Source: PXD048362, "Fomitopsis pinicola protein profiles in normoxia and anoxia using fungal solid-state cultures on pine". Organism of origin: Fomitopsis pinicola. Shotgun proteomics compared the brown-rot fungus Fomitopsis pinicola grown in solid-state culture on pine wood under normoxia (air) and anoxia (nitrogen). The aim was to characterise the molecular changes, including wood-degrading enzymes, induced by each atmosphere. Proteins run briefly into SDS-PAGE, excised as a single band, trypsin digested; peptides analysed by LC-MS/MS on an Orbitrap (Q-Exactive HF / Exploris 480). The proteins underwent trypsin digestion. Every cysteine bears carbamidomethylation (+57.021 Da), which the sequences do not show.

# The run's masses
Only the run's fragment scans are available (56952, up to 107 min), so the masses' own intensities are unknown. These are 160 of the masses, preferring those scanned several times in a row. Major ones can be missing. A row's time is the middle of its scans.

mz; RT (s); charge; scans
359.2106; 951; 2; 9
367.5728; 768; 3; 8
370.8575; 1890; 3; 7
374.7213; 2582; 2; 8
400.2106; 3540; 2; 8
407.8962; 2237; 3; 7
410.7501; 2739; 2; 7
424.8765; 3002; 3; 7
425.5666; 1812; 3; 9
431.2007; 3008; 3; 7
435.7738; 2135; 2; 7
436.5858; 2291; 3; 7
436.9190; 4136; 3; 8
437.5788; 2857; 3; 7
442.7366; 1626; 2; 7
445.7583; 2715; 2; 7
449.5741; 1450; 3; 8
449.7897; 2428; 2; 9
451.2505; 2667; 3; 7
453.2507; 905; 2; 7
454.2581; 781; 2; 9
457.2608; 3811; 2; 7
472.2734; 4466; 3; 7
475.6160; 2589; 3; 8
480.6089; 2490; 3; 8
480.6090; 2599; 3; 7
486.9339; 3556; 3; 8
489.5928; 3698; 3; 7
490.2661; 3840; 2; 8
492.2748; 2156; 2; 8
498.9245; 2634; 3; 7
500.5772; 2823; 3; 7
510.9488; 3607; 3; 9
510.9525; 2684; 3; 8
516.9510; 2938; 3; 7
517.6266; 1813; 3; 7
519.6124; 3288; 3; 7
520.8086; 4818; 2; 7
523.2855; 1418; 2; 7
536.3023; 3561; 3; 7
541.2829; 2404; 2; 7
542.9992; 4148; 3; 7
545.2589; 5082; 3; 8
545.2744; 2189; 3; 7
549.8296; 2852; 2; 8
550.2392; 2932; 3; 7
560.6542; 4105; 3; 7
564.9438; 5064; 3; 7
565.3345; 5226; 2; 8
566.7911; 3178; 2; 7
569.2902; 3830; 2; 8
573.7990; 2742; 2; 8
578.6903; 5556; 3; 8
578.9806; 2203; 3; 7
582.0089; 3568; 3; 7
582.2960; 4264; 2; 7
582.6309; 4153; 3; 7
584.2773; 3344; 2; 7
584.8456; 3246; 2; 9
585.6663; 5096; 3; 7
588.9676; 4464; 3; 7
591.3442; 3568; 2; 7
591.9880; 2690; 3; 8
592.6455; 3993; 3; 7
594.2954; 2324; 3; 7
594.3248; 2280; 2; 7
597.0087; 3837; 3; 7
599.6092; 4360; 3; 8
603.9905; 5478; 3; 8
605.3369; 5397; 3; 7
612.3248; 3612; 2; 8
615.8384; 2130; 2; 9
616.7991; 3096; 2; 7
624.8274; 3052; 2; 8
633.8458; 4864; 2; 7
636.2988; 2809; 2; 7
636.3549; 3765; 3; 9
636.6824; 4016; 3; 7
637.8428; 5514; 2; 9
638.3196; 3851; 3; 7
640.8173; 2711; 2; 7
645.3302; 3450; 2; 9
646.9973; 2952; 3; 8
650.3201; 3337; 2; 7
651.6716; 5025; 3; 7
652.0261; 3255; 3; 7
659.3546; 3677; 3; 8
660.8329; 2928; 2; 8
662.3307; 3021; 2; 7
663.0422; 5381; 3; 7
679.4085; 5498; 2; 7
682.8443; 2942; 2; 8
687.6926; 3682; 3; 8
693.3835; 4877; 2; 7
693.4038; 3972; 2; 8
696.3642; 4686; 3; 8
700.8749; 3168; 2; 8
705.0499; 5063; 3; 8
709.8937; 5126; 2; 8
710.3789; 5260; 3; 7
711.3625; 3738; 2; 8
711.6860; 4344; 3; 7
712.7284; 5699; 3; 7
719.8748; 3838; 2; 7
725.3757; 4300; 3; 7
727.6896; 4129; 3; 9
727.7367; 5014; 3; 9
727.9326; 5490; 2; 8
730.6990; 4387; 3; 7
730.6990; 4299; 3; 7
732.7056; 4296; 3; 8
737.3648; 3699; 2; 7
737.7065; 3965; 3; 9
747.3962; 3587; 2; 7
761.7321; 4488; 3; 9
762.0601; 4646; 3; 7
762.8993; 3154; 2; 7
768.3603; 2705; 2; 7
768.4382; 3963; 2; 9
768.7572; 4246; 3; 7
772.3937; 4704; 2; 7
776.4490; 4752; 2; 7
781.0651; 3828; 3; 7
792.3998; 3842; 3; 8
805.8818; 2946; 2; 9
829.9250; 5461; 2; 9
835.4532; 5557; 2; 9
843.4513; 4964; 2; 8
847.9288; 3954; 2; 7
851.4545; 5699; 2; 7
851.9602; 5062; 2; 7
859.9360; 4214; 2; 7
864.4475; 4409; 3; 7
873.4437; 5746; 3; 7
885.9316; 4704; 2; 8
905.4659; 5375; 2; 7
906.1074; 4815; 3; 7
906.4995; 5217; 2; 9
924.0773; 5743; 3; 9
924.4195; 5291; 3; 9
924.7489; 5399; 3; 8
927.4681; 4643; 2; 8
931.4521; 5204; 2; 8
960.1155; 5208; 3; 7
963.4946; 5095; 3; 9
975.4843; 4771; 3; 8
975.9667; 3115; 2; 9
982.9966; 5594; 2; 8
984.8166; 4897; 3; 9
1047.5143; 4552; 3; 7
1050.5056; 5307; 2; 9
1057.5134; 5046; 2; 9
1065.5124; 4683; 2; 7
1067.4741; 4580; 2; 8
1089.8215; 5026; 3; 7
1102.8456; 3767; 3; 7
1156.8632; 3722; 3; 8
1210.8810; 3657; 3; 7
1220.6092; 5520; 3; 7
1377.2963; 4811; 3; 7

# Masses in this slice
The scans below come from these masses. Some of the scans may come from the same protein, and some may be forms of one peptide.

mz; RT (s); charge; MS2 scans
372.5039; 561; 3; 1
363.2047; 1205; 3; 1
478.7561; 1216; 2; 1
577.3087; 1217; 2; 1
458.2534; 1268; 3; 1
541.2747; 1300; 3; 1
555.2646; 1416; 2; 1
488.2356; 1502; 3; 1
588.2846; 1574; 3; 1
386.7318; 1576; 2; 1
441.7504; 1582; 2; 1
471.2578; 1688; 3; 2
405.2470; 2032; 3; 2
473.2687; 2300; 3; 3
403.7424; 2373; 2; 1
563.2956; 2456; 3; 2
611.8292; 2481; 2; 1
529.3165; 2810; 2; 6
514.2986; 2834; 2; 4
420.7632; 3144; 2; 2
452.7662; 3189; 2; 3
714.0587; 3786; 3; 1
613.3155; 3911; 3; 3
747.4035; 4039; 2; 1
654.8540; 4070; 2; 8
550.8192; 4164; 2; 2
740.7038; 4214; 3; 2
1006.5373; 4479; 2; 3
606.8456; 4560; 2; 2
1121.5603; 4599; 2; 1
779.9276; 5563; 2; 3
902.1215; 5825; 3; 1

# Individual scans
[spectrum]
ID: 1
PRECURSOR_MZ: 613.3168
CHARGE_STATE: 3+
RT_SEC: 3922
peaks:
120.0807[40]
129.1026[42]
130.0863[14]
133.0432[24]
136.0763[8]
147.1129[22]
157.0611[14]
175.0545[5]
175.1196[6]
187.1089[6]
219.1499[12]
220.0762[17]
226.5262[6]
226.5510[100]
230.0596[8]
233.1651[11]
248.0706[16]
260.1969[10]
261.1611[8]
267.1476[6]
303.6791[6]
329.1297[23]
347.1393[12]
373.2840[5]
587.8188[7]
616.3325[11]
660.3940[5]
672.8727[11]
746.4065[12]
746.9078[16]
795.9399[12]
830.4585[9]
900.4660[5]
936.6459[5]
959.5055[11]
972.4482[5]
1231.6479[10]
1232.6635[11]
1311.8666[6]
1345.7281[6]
Best hit: no confident match

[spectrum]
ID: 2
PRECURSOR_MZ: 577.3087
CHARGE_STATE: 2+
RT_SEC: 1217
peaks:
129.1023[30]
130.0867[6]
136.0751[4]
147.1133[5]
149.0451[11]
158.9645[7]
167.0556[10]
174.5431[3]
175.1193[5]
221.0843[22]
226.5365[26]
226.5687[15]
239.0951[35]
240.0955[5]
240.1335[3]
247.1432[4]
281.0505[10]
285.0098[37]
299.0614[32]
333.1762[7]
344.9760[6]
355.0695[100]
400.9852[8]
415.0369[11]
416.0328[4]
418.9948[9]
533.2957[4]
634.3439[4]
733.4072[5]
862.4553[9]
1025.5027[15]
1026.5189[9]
Best hit: KYEVTSIGEK [0.90]
What each peak is: 147.1133 is y1, 333.1762 is y3, 533.2957 is y5, 634.3439 is y6, 733.4072 is y7, 862.4553 is y8, 129.1023 is y1-H2O, 130.0867 is y1-NH3, 136.0751 is imm(Y)

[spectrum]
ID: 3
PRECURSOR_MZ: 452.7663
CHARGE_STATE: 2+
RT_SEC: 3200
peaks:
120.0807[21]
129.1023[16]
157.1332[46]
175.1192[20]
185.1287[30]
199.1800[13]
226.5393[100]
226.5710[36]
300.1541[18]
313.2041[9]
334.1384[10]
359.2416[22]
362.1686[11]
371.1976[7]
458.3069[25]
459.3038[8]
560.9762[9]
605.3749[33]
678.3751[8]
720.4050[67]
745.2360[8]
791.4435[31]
Best hit: LADFVIAR [0.99]
What each peak is: 175.1192 is y1, 359.2416 is y3, 458.3069 is y4, 605.3749 is y5, 720.4050 is y6, 791.4435 is y7, 185.1287 is b2, 300.1541 is b3, 157.1332 is a2, 334.1384 is int(ADF), 362.1686 is int(DFV), 120.0807 is imm(F)

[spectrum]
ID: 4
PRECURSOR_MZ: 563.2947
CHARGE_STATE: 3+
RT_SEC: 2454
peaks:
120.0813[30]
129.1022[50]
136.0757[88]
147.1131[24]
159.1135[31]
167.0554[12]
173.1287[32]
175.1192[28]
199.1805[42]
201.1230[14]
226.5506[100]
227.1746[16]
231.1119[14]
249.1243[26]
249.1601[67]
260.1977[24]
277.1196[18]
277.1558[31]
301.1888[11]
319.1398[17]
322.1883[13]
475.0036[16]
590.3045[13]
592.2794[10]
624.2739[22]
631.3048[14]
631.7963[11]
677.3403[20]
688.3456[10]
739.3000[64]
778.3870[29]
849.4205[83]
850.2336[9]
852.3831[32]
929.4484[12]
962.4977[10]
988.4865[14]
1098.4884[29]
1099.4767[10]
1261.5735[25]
Best hit: IITVSSSASHLCGDIK [0.90]
What each peak is: 147.1131 is y1, 260.1977 is y2, 592.2794 is y5, 929.4484 is y8, 1261.5735 is y12, 631.3048 is y12++, 227.1746 is b2, 129.1022 is y1-H2O, 688.3456 is y6-NH3, 199.1805 is a2
Likely also present: YLATSASAWR/2 at m/z 563.29, with 175.1192 is y1, 277.1558 is b2, 590.3045 is y5, 677.3403 is y6, 778.3870 is y7, 849.4205 is y8

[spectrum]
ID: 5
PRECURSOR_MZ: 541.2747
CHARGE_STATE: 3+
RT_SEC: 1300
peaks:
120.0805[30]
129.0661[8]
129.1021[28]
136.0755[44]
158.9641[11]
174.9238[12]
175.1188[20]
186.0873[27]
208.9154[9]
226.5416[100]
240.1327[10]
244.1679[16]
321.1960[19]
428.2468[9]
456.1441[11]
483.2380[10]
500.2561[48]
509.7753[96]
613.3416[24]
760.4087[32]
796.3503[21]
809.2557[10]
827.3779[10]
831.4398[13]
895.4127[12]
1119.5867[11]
Best hit: QKQDQYAFISHTR [0.90]
What each peak is: 175.1188 is y1, 613.3416 is y5, 760.4087 is y6, 831.4398 is y7, 240.1327 is b2-NH3, 120.0805 is b2-H2O++, 136.0755 is imm(Y)

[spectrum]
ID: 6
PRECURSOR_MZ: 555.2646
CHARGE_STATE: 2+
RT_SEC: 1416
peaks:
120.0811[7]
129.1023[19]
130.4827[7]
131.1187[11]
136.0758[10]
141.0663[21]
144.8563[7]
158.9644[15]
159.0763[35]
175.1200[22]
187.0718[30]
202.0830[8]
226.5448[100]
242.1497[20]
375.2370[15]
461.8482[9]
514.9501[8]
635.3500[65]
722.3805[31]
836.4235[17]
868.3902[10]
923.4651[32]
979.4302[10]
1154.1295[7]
Best hit: GESNSPYSIR [0.99]
What each peak is: 175.1200 is y1, 375.2370 is y3, 635.3500 is y5, 722.3805 is y6, 836.4235 is y7, 923.4651 is y8, 187.0718 is b2, 159.0763 is a2, 202.0830 is int(SN), 136.0758 is imm(Y)

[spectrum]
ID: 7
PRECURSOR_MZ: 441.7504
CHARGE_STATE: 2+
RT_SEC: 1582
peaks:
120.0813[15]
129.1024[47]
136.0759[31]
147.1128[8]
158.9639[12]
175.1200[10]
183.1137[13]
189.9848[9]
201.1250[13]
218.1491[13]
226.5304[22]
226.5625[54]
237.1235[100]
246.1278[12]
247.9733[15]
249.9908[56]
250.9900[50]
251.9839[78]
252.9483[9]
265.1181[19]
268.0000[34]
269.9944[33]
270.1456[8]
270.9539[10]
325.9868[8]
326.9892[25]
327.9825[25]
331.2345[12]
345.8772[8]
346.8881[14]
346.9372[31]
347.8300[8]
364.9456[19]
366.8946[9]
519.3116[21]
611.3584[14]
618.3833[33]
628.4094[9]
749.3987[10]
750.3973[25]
Best hit: TYVTSLAK [0.99]
What each peak is: 147.1128 is y1, 218.1491 is y2, 331.2345 is y3, 519.3116 is y5, 618.3833 is y6, 265.1181 is b2, 129.1024 is y1-H2O, 201.1250 is y2-NH3, 237.1235 is a2, 136.0759 is imm(Y)

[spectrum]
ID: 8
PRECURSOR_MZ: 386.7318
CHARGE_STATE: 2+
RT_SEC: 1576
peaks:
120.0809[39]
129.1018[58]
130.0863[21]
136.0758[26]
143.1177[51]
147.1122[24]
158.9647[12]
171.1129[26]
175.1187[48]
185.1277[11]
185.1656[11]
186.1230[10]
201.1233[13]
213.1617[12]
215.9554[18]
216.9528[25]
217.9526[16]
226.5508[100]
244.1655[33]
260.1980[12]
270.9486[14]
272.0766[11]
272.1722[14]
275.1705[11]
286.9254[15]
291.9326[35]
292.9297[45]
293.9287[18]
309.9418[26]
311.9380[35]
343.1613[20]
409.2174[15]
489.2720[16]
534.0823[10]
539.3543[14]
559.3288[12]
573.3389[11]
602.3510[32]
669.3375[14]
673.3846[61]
Best hit: VALDNIK [0.95]
What each peak is: 147.1122 is y1, 260.1980 is y2, 489.2720 is y4, 602.3510 is y5, 673.3846 is y6, 171.1129 is b2, 129.1018 is y1-H2O, 130.0863 is y1-NH3, 143.1177 is a2, 343.1613 is int(LDN)

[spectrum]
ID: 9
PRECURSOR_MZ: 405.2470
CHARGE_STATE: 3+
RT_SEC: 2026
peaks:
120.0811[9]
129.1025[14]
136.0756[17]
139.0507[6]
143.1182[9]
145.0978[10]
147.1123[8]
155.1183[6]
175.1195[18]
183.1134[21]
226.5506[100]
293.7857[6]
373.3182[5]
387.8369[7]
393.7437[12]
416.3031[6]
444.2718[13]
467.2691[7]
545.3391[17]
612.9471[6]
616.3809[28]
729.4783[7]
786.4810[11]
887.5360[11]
Best hit: QVVTGLAELKR [0.99]
What each peak is: 175.1195 is y1, 416.3031 is y3, 545.3391 is y4, 616.3809 is y5, 786.4810 is y7, 393.7437 is y7++, 887.5360 is y8, 444.2718 is y8++, 467.2691 is b5-H2O

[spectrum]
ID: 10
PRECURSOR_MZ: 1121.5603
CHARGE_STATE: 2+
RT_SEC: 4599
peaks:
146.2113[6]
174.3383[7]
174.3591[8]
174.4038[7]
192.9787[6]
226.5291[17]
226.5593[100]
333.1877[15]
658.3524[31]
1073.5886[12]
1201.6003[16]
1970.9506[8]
Best hit: LWYSGAYTVQTNTVPLDTGR [0.60]; else none of these [0.40]
What each peak is: 333.1877 is y3, 658.3524 is y6, 1201.6003 is y11

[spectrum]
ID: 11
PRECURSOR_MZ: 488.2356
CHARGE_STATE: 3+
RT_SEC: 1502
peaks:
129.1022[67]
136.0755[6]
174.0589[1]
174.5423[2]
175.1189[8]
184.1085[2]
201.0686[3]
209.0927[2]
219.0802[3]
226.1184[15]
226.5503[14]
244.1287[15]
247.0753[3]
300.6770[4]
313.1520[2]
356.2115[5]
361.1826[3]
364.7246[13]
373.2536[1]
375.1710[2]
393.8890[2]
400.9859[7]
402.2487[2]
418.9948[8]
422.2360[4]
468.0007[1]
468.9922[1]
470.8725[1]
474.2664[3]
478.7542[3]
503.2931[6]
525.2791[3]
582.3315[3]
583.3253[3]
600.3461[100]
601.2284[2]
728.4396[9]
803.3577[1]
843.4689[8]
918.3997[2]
Best hit: ARPEAYDDALGER [0.90]
What each peak is: 175.1189 is y1, 361.1826 is y3, 474.2664 is y4, 525.2791 is b5, 803.3577 is b7, 918.3997 is b8, 136.0755 is imm(Y)

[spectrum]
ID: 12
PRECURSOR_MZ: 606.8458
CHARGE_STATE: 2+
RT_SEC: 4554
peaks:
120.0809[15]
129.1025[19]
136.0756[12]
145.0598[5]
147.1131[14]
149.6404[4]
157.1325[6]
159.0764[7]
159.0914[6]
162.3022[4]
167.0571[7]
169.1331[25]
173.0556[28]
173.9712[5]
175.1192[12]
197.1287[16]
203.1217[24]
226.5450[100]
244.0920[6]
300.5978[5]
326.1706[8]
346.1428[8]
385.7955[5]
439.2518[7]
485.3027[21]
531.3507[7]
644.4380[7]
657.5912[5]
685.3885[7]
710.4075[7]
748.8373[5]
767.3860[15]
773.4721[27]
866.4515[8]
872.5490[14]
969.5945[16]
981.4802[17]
Best hit: DGAPVEITGLLK [0.99]
What each peak is: 147.1131 is y1, 531.3507 is y5, 644.4380 is y6, 773.4721 is y7, 872.5490 is y8, 969.5945 is y9, 485.3027 is y9++, 173.0556 is b2, 244.0920 is b3, 129.1025 is y1-H2O, 145.0598 is a2, 326.1706 is int(PVE), 439.2518 is int(PVEI)
Likely also present: MVDVWTSFAR/2 at m/z 606.30, with 175.1192 is y1, 346.1428 is b3, 767.3860 is y6, 866.4515 is y7, 981.4802 is y8

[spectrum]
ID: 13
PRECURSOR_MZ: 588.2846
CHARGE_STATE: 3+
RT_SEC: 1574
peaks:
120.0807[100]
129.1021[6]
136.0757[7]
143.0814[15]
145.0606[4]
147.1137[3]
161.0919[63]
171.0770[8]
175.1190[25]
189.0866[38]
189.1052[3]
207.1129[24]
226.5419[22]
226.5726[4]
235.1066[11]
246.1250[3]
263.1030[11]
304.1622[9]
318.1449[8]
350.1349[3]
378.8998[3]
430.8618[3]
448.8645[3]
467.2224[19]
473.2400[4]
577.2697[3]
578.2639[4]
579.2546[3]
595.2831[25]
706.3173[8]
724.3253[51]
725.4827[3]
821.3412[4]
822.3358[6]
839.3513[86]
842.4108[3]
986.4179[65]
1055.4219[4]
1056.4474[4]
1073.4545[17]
Best hit: KGQGGYNSEANAIYYK [0.60]; else none of these [0.40]
What each peak is: 147.1137 is y1, 473.2400 is y3, 129.1021 is y1-H2O, 578.2639 is y10-NH3++, 136.0757 is imm(Y)
Likely also present: TSFDEQYER/2 at m/z 587.75, with 175.1190 is y1, 189.0866 is b2, 304.1622 is y2, 467.2224 is y3, 595.2831 is y4, 724.3253 is y5, 839.3513 is y6, 986.4179 is y7, 1073.4545 is y8

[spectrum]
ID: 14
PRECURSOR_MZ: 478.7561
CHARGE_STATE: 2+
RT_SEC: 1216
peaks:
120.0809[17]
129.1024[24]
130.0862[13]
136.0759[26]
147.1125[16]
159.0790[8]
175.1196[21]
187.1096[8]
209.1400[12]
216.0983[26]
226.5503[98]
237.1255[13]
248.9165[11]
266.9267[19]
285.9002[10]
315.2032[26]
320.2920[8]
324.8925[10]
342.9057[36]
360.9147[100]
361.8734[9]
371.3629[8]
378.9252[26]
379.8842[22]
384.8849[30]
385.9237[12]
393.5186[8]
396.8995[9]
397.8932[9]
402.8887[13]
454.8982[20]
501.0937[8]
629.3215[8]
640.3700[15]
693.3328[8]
Best hit: TNTPLDPAK [0.65]; else none of these [0.35]
What each peak is: 147.1125 is y1, 315.2032 is y3, 640.3700 is y6, 216.0983 is b2, 129.1024 is y1-H2O, 130.0862 is y1-NH3

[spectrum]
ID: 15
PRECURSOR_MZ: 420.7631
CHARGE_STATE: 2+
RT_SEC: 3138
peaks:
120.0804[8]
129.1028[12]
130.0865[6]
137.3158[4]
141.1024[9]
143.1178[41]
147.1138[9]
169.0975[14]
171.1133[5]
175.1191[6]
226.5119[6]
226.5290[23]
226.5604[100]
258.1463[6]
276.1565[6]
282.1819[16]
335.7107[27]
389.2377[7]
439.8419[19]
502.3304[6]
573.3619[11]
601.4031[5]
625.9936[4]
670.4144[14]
Best hit: GLPALLEK [0.99]
What each peak is: 147.1138 is y1, 276.1565 is y2, 389.2377 is y3, 502.3304 is y4, 573.3619 is y5, 670.4144 is y6, 335.7107 is y6++, 171.1133 is b2, 129.1028 is y1-H2O, 130.0865 is y1-NH3, 258.1463 is y2-H2O, 143.1178 is a2, 282.1819 is int(LPA)

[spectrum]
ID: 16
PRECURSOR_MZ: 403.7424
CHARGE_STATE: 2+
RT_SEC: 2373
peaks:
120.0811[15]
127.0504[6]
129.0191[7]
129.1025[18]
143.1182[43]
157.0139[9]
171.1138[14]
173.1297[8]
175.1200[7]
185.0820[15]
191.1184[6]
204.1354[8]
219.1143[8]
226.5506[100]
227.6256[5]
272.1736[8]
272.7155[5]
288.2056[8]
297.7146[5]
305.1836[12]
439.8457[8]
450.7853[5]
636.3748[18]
Best hit: AVAFLTGK [0.90]
What each peak is: 204.1354 is y2, 305.1836 is y3, 636.3748 is y6, 171.1138 is b2, 129.1025 is y1-H2O, 143.1182 is a2, 120.0811 is imm(F)

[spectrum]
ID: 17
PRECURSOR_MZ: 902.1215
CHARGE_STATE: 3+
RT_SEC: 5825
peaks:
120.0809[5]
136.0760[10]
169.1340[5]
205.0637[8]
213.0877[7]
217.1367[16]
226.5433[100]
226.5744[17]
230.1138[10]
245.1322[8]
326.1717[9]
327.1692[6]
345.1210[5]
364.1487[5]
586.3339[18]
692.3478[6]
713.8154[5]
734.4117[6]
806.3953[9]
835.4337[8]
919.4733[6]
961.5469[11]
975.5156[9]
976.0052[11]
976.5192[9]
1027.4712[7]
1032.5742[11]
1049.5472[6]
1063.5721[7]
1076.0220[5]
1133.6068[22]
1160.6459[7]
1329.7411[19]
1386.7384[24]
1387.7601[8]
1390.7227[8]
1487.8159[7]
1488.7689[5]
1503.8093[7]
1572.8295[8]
Best hit: MLYEAFPMAFLTEQAGGLATTGTKR [0.90]
What each peak is: 734.4117 is y7, 961.5469 is y10, 1032.5742 is y11, 1160.6459 is y12, 1390.7227 is y14, 1503.8093 is y15, 975.5156 is y19++, 245.1322 is b2, 217.1367 is a2, 364.1487 is int(YEA), 120.0809 is imm(F), 136.0760 is imm(Y)
Likely also present: GM[Oxidation]LTGPVTILNWSFPR/2 at m/z 902.98, with 205.0637 is b2, 692.3478 is y5, 806.3953 is y6, 919.4733 is y7, 1133.6068 is y9

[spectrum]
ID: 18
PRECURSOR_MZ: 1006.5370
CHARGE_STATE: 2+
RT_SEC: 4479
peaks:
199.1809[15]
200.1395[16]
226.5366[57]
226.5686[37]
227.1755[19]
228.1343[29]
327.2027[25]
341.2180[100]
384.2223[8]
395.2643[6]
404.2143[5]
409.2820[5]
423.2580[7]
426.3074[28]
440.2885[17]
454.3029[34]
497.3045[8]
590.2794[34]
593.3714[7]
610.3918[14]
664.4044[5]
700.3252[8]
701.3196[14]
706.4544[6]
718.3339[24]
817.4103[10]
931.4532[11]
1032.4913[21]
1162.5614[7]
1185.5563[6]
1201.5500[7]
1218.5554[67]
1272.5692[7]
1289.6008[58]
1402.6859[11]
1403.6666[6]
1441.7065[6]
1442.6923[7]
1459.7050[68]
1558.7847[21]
Best hit: LINLVGLAGETNVQGEEQK [0.99]
What each peak is: 404.2143 is y3, 590.2794 is y5, 718.3339 is y6, 817.4103 is y7, 931.4532 is y8, 1032.4913 is y9, 1218.5554 is y11, 1289.6008 is y12, 1402.6859 is y13, 1459.7050 is y14, 1558.7847 is y15, 227.1755 is b2, 341.2180 is b3, 454.3029 is b4, 610.3918 is b6, 700.3252 is y6-H2O, 701.3196 is y6-NH3, 1201.5500 is y11-NH3, 1272.5692 is y12-NH3, 1441.7065 is y14-H2O, 1442.6923 is y14-NH3, 593.3714 is b6-NH3, 706.4544 is b7-NH3, 199.1809 is a2, 426.3074 is a4, 200.1395 is int(IN-CO), 228.1343 is int(IN), 327.2027 is int(NLV), 384.2223 is int(NLVG), 440.2885 is int(INLV)

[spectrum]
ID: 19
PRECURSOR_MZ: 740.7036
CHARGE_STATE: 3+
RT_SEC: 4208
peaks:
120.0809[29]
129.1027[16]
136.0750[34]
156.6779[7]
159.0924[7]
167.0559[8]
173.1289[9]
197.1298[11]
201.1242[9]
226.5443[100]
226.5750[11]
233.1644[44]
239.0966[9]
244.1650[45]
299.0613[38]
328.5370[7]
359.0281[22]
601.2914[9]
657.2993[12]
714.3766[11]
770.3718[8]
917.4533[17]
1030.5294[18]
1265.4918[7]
Best hit: FIYGAHIDIPSYEINQDPK [0.90]
What each peak is: 244.1650 is y2, 601.2914 is y5, 714.3766 is y6, 917.4533 is b8, 1030.5294 is b9, 129.1027 is y1-H2O, 233.1644 is a2, 120.0809 is imm(F), 136.0750 is imm(Y)

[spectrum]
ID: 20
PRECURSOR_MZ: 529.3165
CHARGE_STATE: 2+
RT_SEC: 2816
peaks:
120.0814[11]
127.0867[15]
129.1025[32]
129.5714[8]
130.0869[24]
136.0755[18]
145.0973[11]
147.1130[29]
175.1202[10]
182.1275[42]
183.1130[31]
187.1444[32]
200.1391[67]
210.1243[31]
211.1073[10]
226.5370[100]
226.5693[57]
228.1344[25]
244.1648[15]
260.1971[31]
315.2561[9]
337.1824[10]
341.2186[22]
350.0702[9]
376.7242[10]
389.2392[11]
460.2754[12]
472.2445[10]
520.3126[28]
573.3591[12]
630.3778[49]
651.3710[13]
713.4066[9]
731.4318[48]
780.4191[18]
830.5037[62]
Against scan 9, this peptide measures about 156.10 Da lighter. Shifted by that mass: scan 9's y3 to 260.1971 (y2 here), y4 to 389.2392 (y3 here), y5 to 460.2754 (y4 here), y7 to 630.3778 (y6 here), y8 to 731.4318 (y7 here).
Best hit: QVVTGLAELK [0.99]
What each peak is: 147.1130 is y1, 260.1971 is y2, 389.2392 is y3, 460.2754 is y4, 573.3591 is y5, 630.3778 is y6, 731.4318 is y7, 830.5037 is y8, 228.1344 is b2, 129.1025 is y1-H2O, 130.0869 is y1-NH3, 210.1243 is b2-H2O, 211.1073 is b2-NH3, 780.4191 is b8-H2O, 200.1391 is a2, 520.3126 is precursor-H2O++

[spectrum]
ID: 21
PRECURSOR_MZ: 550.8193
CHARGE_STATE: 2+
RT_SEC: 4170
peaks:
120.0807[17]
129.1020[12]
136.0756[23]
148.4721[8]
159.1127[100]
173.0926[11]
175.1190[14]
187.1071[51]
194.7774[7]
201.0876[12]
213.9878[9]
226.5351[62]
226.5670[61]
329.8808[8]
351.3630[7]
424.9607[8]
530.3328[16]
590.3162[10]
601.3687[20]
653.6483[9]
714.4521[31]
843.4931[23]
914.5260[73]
Best hit: SVAELAEIIR [0.99]
What each peak is: 175.1190 is y1, 530.3328 is y4, 601.3687 is y5, 714.4521 is y6, 843.4931 is y7, 914.5260 is y8, 187.1071 is b2, 159.1127 is a2, 173.0926 is int(AE-CO), 201.0876 is int(AE)

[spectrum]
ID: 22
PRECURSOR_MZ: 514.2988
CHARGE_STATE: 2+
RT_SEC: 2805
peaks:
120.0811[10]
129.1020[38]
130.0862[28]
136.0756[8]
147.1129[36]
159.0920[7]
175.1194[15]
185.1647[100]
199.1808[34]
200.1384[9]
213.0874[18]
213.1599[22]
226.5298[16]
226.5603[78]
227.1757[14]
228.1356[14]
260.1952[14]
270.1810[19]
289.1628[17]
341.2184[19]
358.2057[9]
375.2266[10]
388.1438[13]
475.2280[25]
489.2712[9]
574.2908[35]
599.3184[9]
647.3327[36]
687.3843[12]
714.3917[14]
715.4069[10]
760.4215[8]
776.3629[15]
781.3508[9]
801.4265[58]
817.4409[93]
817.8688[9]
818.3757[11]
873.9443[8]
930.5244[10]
Best hit: LLNLVGENR [0.99]
What each peak is: 175.1194 is y1, 289.1628 is y2, 475.2280 is y4, 574.2908 is y5, 687.3843 is y6, 801.4265 is y7, 227.1757 is b2, 341.2184 is b3, 199.1808 is a2, 270.1810 is int(LVG)

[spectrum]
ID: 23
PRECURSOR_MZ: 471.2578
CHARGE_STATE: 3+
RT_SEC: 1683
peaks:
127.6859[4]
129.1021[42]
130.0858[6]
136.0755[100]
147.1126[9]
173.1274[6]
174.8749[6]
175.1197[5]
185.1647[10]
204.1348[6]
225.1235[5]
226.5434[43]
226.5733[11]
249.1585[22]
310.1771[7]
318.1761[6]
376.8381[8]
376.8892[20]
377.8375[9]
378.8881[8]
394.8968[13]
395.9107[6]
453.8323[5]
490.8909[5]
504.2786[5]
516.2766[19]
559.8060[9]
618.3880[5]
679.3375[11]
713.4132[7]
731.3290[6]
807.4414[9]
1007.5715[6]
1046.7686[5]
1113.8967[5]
Best hit: YLQSIKYPTNGK [0.99]
What each peak is: 147.1126 is y1, 204.1348 is y2, 318.1761 is y3, 516.2766 is y5, 679.3375 is y6, 807.4414 is y7, 504.2786 is y9++, 129.1021 is y1-H2O, 130.0858 is y1-NH3, 249.1585 is a2, 136.0755 is imm(Y)

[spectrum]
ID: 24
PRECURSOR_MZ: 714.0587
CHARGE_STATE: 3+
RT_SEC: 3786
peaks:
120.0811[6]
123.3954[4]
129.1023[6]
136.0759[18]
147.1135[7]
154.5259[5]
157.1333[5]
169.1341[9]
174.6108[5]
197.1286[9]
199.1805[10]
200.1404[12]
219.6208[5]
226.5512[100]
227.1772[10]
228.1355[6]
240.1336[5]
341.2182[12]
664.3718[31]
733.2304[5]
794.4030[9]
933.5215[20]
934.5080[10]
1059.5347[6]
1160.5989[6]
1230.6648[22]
Relative to scan 18, the neutral mass is about 128.09 Da heavier. The peaks in common include that scan's b2 and b3. Shifted by that mass: that scan's y8 to 1059.5347 (y9 here), y9 to 1160.5989 (y10 here).
Best hit: LINLVGLAGETNVQGEEQKK [0.90]
What each peak is: 147.1135 is y1, 1059.5347 is y9, 1160.5989 is y10, 794.4030 is y15++, 227.1772 is b2, 341.2182 is b3, 129.1023 is y1-H2O, 199.1805 is a2

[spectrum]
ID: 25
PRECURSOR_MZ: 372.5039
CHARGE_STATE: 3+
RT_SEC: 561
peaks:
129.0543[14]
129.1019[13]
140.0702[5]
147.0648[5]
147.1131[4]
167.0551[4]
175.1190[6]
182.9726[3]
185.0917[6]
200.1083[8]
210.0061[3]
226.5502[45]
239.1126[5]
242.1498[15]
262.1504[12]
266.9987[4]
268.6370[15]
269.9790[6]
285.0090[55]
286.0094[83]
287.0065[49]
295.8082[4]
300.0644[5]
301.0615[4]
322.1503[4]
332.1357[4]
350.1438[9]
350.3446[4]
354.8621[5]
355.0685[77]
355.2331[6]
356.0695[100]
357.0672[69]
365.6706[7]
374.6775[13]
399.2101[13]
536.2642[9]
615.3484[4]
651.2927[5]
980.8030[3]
Best hit: ETHPDHHSR [0.90]
What each peak is: 175.1190 is y1, 262.1504 is y2, 399.2101 is y3, 200.1083 is y3++, 536.2642 is y4, 268.6370 is y4++, 651.2927 is y5, 374.6775 is y6++, 295.8082 is y7+++, 365.6706 is y6-H2O++, 350.1438 is b3-H2O

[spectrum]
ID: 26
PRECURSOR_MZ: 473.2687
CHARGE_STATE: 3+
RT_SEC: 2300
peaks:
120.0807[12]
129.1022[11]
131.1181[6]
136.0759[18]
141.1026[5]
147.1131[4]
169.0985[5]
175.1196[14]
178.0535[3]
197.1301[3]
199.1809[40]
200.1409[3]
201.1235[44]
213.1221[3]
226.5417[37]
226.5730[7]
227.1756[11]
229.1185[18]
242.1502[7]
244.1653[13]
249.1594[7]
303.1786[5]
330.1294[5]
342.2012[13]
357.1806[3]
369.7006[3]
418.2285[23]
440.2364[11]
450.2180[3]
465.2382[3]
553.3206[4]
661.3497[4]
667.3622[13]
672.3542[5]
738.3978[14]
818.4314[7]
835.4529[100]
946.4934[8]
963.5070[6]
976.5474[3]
Best hit: ILDIQPANIHQR [0.99]
What each peak is: 175.1196 is y1, 303.1786 is y2, 440.2364 is y3, 553.3206 is y4, 667.3622 is y5, 738.3978 is y6, 369.7006 is y6++, 835.4529 is y7, 418.2285 is y7++, 963.5070 is y8, 227.1756 is b2, 342.2012 is b3, 818.4314 is y7-NH3, 946.4934 is y8-NH3, 199.1809 is a2, 141.1026 is int(PA-CO), 169.0985 is int(PA), 201.1235 is int(LD-CO), 229.1185 is int(LD), 242.1502 is int(IQ)

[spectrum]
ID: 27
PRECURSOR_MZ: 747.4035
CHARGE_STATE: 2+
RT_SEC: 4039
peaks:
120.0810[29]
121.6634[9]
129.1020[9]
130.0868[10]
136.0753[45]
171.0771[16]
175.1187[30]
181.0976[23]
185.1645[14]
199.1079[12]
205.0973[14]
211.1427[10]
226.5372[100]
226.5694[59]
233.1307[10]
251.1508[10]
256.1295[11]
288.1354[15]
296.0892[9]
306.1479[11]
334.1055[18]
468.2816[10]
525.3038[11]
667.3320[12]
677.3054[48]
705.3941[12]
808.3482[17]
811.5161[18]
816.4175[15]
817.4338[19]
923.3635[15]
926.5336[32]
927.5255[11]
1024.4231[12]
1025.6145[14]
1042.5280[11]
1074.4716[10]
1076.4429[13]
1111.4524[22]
Best hit: FGTYVDGPVAAGLVK [0.90]
What each peak is: 811.5161 is y9, 926.5336 is y10, 1025.6145 is y11, 205.0973 is b2, 306.1479 is b3, 129.1020 is y1-H2O, 130.0868 is y1-NH3, 288.1354 is b3-H2O, 120.0810 is imm(F), 136.0753 is imm(Y)

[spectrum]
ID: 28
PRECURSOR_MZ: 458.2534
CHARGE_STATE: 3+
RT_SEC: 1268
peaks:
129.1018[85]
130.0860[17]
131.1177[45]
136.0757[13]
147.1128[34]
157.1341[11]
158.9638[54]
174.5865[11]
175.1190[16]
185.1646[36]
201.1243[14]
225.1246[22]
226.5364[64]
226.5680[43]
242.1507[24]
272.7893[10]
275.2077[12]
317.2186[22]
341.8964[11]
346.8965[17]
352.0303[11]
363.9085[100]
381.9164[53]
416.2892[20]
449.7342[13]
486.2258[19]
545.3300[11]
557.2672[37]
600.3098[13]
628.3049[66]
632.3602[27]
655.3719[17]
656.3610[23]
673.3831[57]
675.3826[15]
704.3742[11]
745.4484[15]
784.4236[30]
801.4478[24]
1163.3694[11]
Best hit: ERAEAAIEDLKK [0.98]
What each peak is: 147.1128 is y1, 275.2077 is y2, 632.3602 is y5, 745.4484 is y6, 486.2258 is b4, 557.2672 is b5, 628.3049 is b6, 129.1018 is y1-H2O, 130.0860 is y1-NH3, 600.3098 is a6
Likely also present: LQQEVGIK/2 at m/z 457.77, with 242.1507 is b2, 317.2186 is y3, 416.2892 is y4, 545.3300 is y5, 673.3831 is y6, 801.4478 is y7

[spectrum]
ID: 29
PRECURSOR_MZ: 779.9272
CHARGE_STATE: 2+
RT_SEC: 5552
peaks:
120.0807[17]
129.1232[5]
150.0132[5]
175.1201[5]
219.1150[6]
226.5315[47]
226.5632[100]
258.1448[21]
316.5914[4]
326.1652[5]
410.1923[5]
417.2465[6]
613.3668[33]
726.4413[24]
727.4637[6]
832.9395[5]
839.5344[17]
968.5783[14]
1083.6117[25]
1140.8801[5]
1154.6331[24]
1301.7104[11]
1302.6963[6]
Best hit: none found

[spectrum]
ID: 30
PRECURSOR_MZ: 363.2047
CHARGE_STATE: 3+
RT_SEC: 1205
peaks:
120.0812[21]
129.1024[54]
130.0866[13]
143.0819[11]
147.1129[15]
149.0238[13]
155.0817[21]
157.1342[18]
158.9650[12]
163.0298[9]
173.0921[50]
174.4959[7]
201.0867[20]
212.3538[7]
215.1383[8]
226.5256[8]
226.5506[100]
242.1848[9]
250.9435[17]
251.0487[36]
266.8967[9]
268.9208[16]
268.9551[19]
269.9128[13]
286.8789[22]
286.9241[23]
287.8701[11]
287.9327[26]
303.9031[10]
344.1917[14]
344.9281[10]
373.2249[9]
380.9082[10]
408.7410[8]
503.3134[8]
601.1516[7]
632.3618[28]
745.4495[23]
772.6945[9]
Against scan 28, this peptide measures about 285.15 Da lighter. The peaks in common include scan 28's y1, y5 and y6. Moved by the same mass: scan 28's b4 to 201.0867 (b2 here).
Best hit: AEAAIEDLKK [0.99]
What each peak is: 147.1129 is y1, 503.3134 is y4, 632.3618 is y5, 745.4495 is y6, 373.2249 is y6++, 408.7410 is y7++, 201.0867 is b2, 129.1024 is y1-H2O, 130.0866 is y1-NH3, 173.0921 is a2

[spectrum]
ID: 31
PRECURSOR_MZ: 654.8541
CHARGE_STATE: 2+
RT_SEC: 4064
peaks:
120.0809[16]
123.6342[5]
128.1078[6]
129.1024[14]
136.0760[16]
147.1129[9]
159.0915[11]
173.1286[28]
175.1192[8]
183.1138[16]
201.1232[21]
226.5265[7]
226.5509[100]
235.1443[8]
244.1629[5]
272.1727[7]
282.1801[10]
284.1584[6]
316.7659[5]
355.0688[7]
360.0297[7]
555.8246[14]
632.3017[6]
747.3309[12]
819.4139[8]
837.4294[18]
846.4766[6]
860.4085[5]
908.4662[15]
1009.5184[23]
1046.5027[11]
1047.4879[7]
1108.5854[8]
Best hit: none found

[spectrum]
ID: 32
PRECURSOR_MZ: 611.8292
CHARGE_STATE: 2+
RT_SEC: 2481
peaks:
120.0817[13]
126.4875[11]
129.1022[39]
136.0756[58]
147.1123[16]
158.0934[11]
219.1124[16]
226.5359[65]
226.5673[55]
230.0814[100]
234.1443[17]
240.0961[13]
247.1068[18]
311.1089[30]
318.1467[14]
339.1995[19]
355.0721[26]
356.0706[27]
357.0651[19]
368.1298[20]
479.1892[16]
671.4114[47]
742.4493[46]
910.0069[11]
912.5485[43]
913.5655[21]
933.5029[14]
Best hit: YM[Oxidation]GIAPVAAVSK [0.99]
What each peak is: 147.1123 is y1, 234.1443 is y2, 671.4114 is y7, 742.4493 is y8, 912.5485 is y10, 311.1089 is b2, 368.1298 is b3, 129.1022 is y1-H2O, 247.1068 is b2-CH4SO, 318.1467 is int(M[Oxidation]GI), 136.0756 is imm(Y)

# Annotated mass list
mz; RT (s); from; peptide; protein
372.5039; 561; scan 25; ETHPDHHSR; NAD-binding protein (S8E473)
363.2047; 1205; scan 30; AEAAIEDLKK; NAD-binding protein (S8E473)
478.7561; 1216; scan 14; TNTPLDPAK (uncertain); Glycogen debranching enzyme (S8FR05), if the peptide is right
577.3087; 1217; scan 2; KYEVTSIGEK; Glycogen debranching enzyme (S8FR05)
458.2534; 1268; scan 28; ERAEAAIEDLKK; NAD-binding protein (S8E473)
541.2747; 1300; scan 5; QKQDQYAFISHTR; 3-ketoacyl-CoA thiolase (S8EJ84)
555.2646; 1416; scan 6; GESNSPYSIR; Glycogen debranching enzyme (S8FR05)
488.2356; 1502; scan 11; ARPEAYDDALGER; NAD-binding protein (S8E473)
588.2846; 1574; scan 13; KGQGGYNSEANAIYYK (uncertain); Phosphatidyl-N-methylethanolamine N-methyltransferase (S8FCG9), if the peptide is right
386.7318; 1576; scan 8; VALDNIK; Glycogen debranching enzyme (S8FR05)
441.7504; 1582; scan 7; TYVTSLAK; Glycogen debranching enzyme (S8FR05)
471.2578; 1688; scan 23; YLQSIKYPTNGK; Fructose-1,6-bisphosphatase (S8E531)
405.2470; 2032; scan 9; QVVTGLAELKR; 3-ketoacyl-CoA thiolase (S8EJ84)
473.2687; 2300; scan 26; ILDIQPANIHQR; Fructose-1,6-bisphosphatase (S8E531)
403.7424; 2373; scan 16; AVAFLTGK; Phosphatidyl-N-methylethanolamine N-methyltransferase (S8FCG9)
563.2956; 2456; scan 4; IITVSSSASHLCGDIK; NAD-binding protein (S8E473)
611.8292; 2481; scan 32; YM[Oxidation]GIAPVAAVSK; 3-ketoacyl-CoA thiolase (S8EJ84)
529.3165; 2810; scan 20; QVVTGLAELK; 3-ketoacyl-CoA thiolase (S8EJ84)
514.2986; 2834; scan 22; LLNLVGENR; Glycogen debranching enzyme (S8FR05)
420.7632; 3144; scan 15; GLPALLEK; 3-ketoacyl-CoA thiolase (S8EJ84)
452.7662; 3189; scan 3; LADFVIAR; NAD-binding protein (S8E473)
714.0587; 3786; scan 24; LINLVGLAGETNVQGEEQKK; Fructose-1,6-bisphosphatase (S8E531)
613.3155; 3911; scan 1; not assigned; -
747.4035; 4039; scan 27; FGTYVDGPVAAGLVK; Glycogen debranching enzyme (S8FR05)
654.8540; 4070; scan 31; not assigned; -
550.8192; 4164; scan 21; SVAELAEIIR; Glycogen debranching enzyme (S8FR05)
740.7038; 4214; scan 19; FIYGAHIDIPSYEINQDPK; Glycogen debranching enzyme (S8FR05)
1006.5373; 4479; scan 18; LINLVGLAGETNVQGEEQK; Fructose-1,6-bisphosphatase (S8E531)
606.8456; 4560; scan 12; DGAPVEITGLLK; Glycogen debranching enzyme (S8FR05)
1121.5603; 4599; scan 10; LWYSGAYTVQTNTVPLDTGR (uncertain); Phosphatidyl-N-methylethanolamine N-methyltransferase (S8FCG9), if the peptide is right
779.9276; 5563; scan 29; not assigned; -
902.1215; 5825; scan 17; MLYEAFPMAFLTEQAGGLATTGTKR; Fructose-1,6-bisphosphatase (S8E531)

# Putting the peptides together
- Scans 2, 6, 7, 8, 12, 19, 21, 22 and 27: 9 peptides of Glycogen debranching enzyme (FOMPIDRAFT_128035, S8FR05, Fomitopsis schrenkii). These scans cover residues 170-179, 336-345, 360-374, 412-418, 521-528, 698-716, 793-811 and 1254-1265 of its 1523 residues. Scan 14 may belong here too.
- Scans 3, 4, 11, 25, 28 and 30: 6 peptides of NAD-binding protein (FOMPIDRAFT_60856, S8E473, Fomitopsis schrenkii). These scans cover residues 54-65, 147-171, 195-202 and 280-292 of its 304 residues.
- Scans 5, 9, 15, 20 and 32: 5 peptides of 3-ketoacyl-CoA thiolase (FOMPIDRAFT_1028059, S8EJ84, Fomitopsis schrenkii). These scans cover residues 7-14, 176-188, 288-299 and 358-368 of its 395 residues.
- Scans 17, 18, 23, 24 and 26: 5 peptides of Fructose-1,6-bisphosphatase (FOMPIDRAFT_1024556, S8E531, Fomitopsis schrenkii). These scans cover residues 56-75, 229-240 and 280-316 of its 343 residues.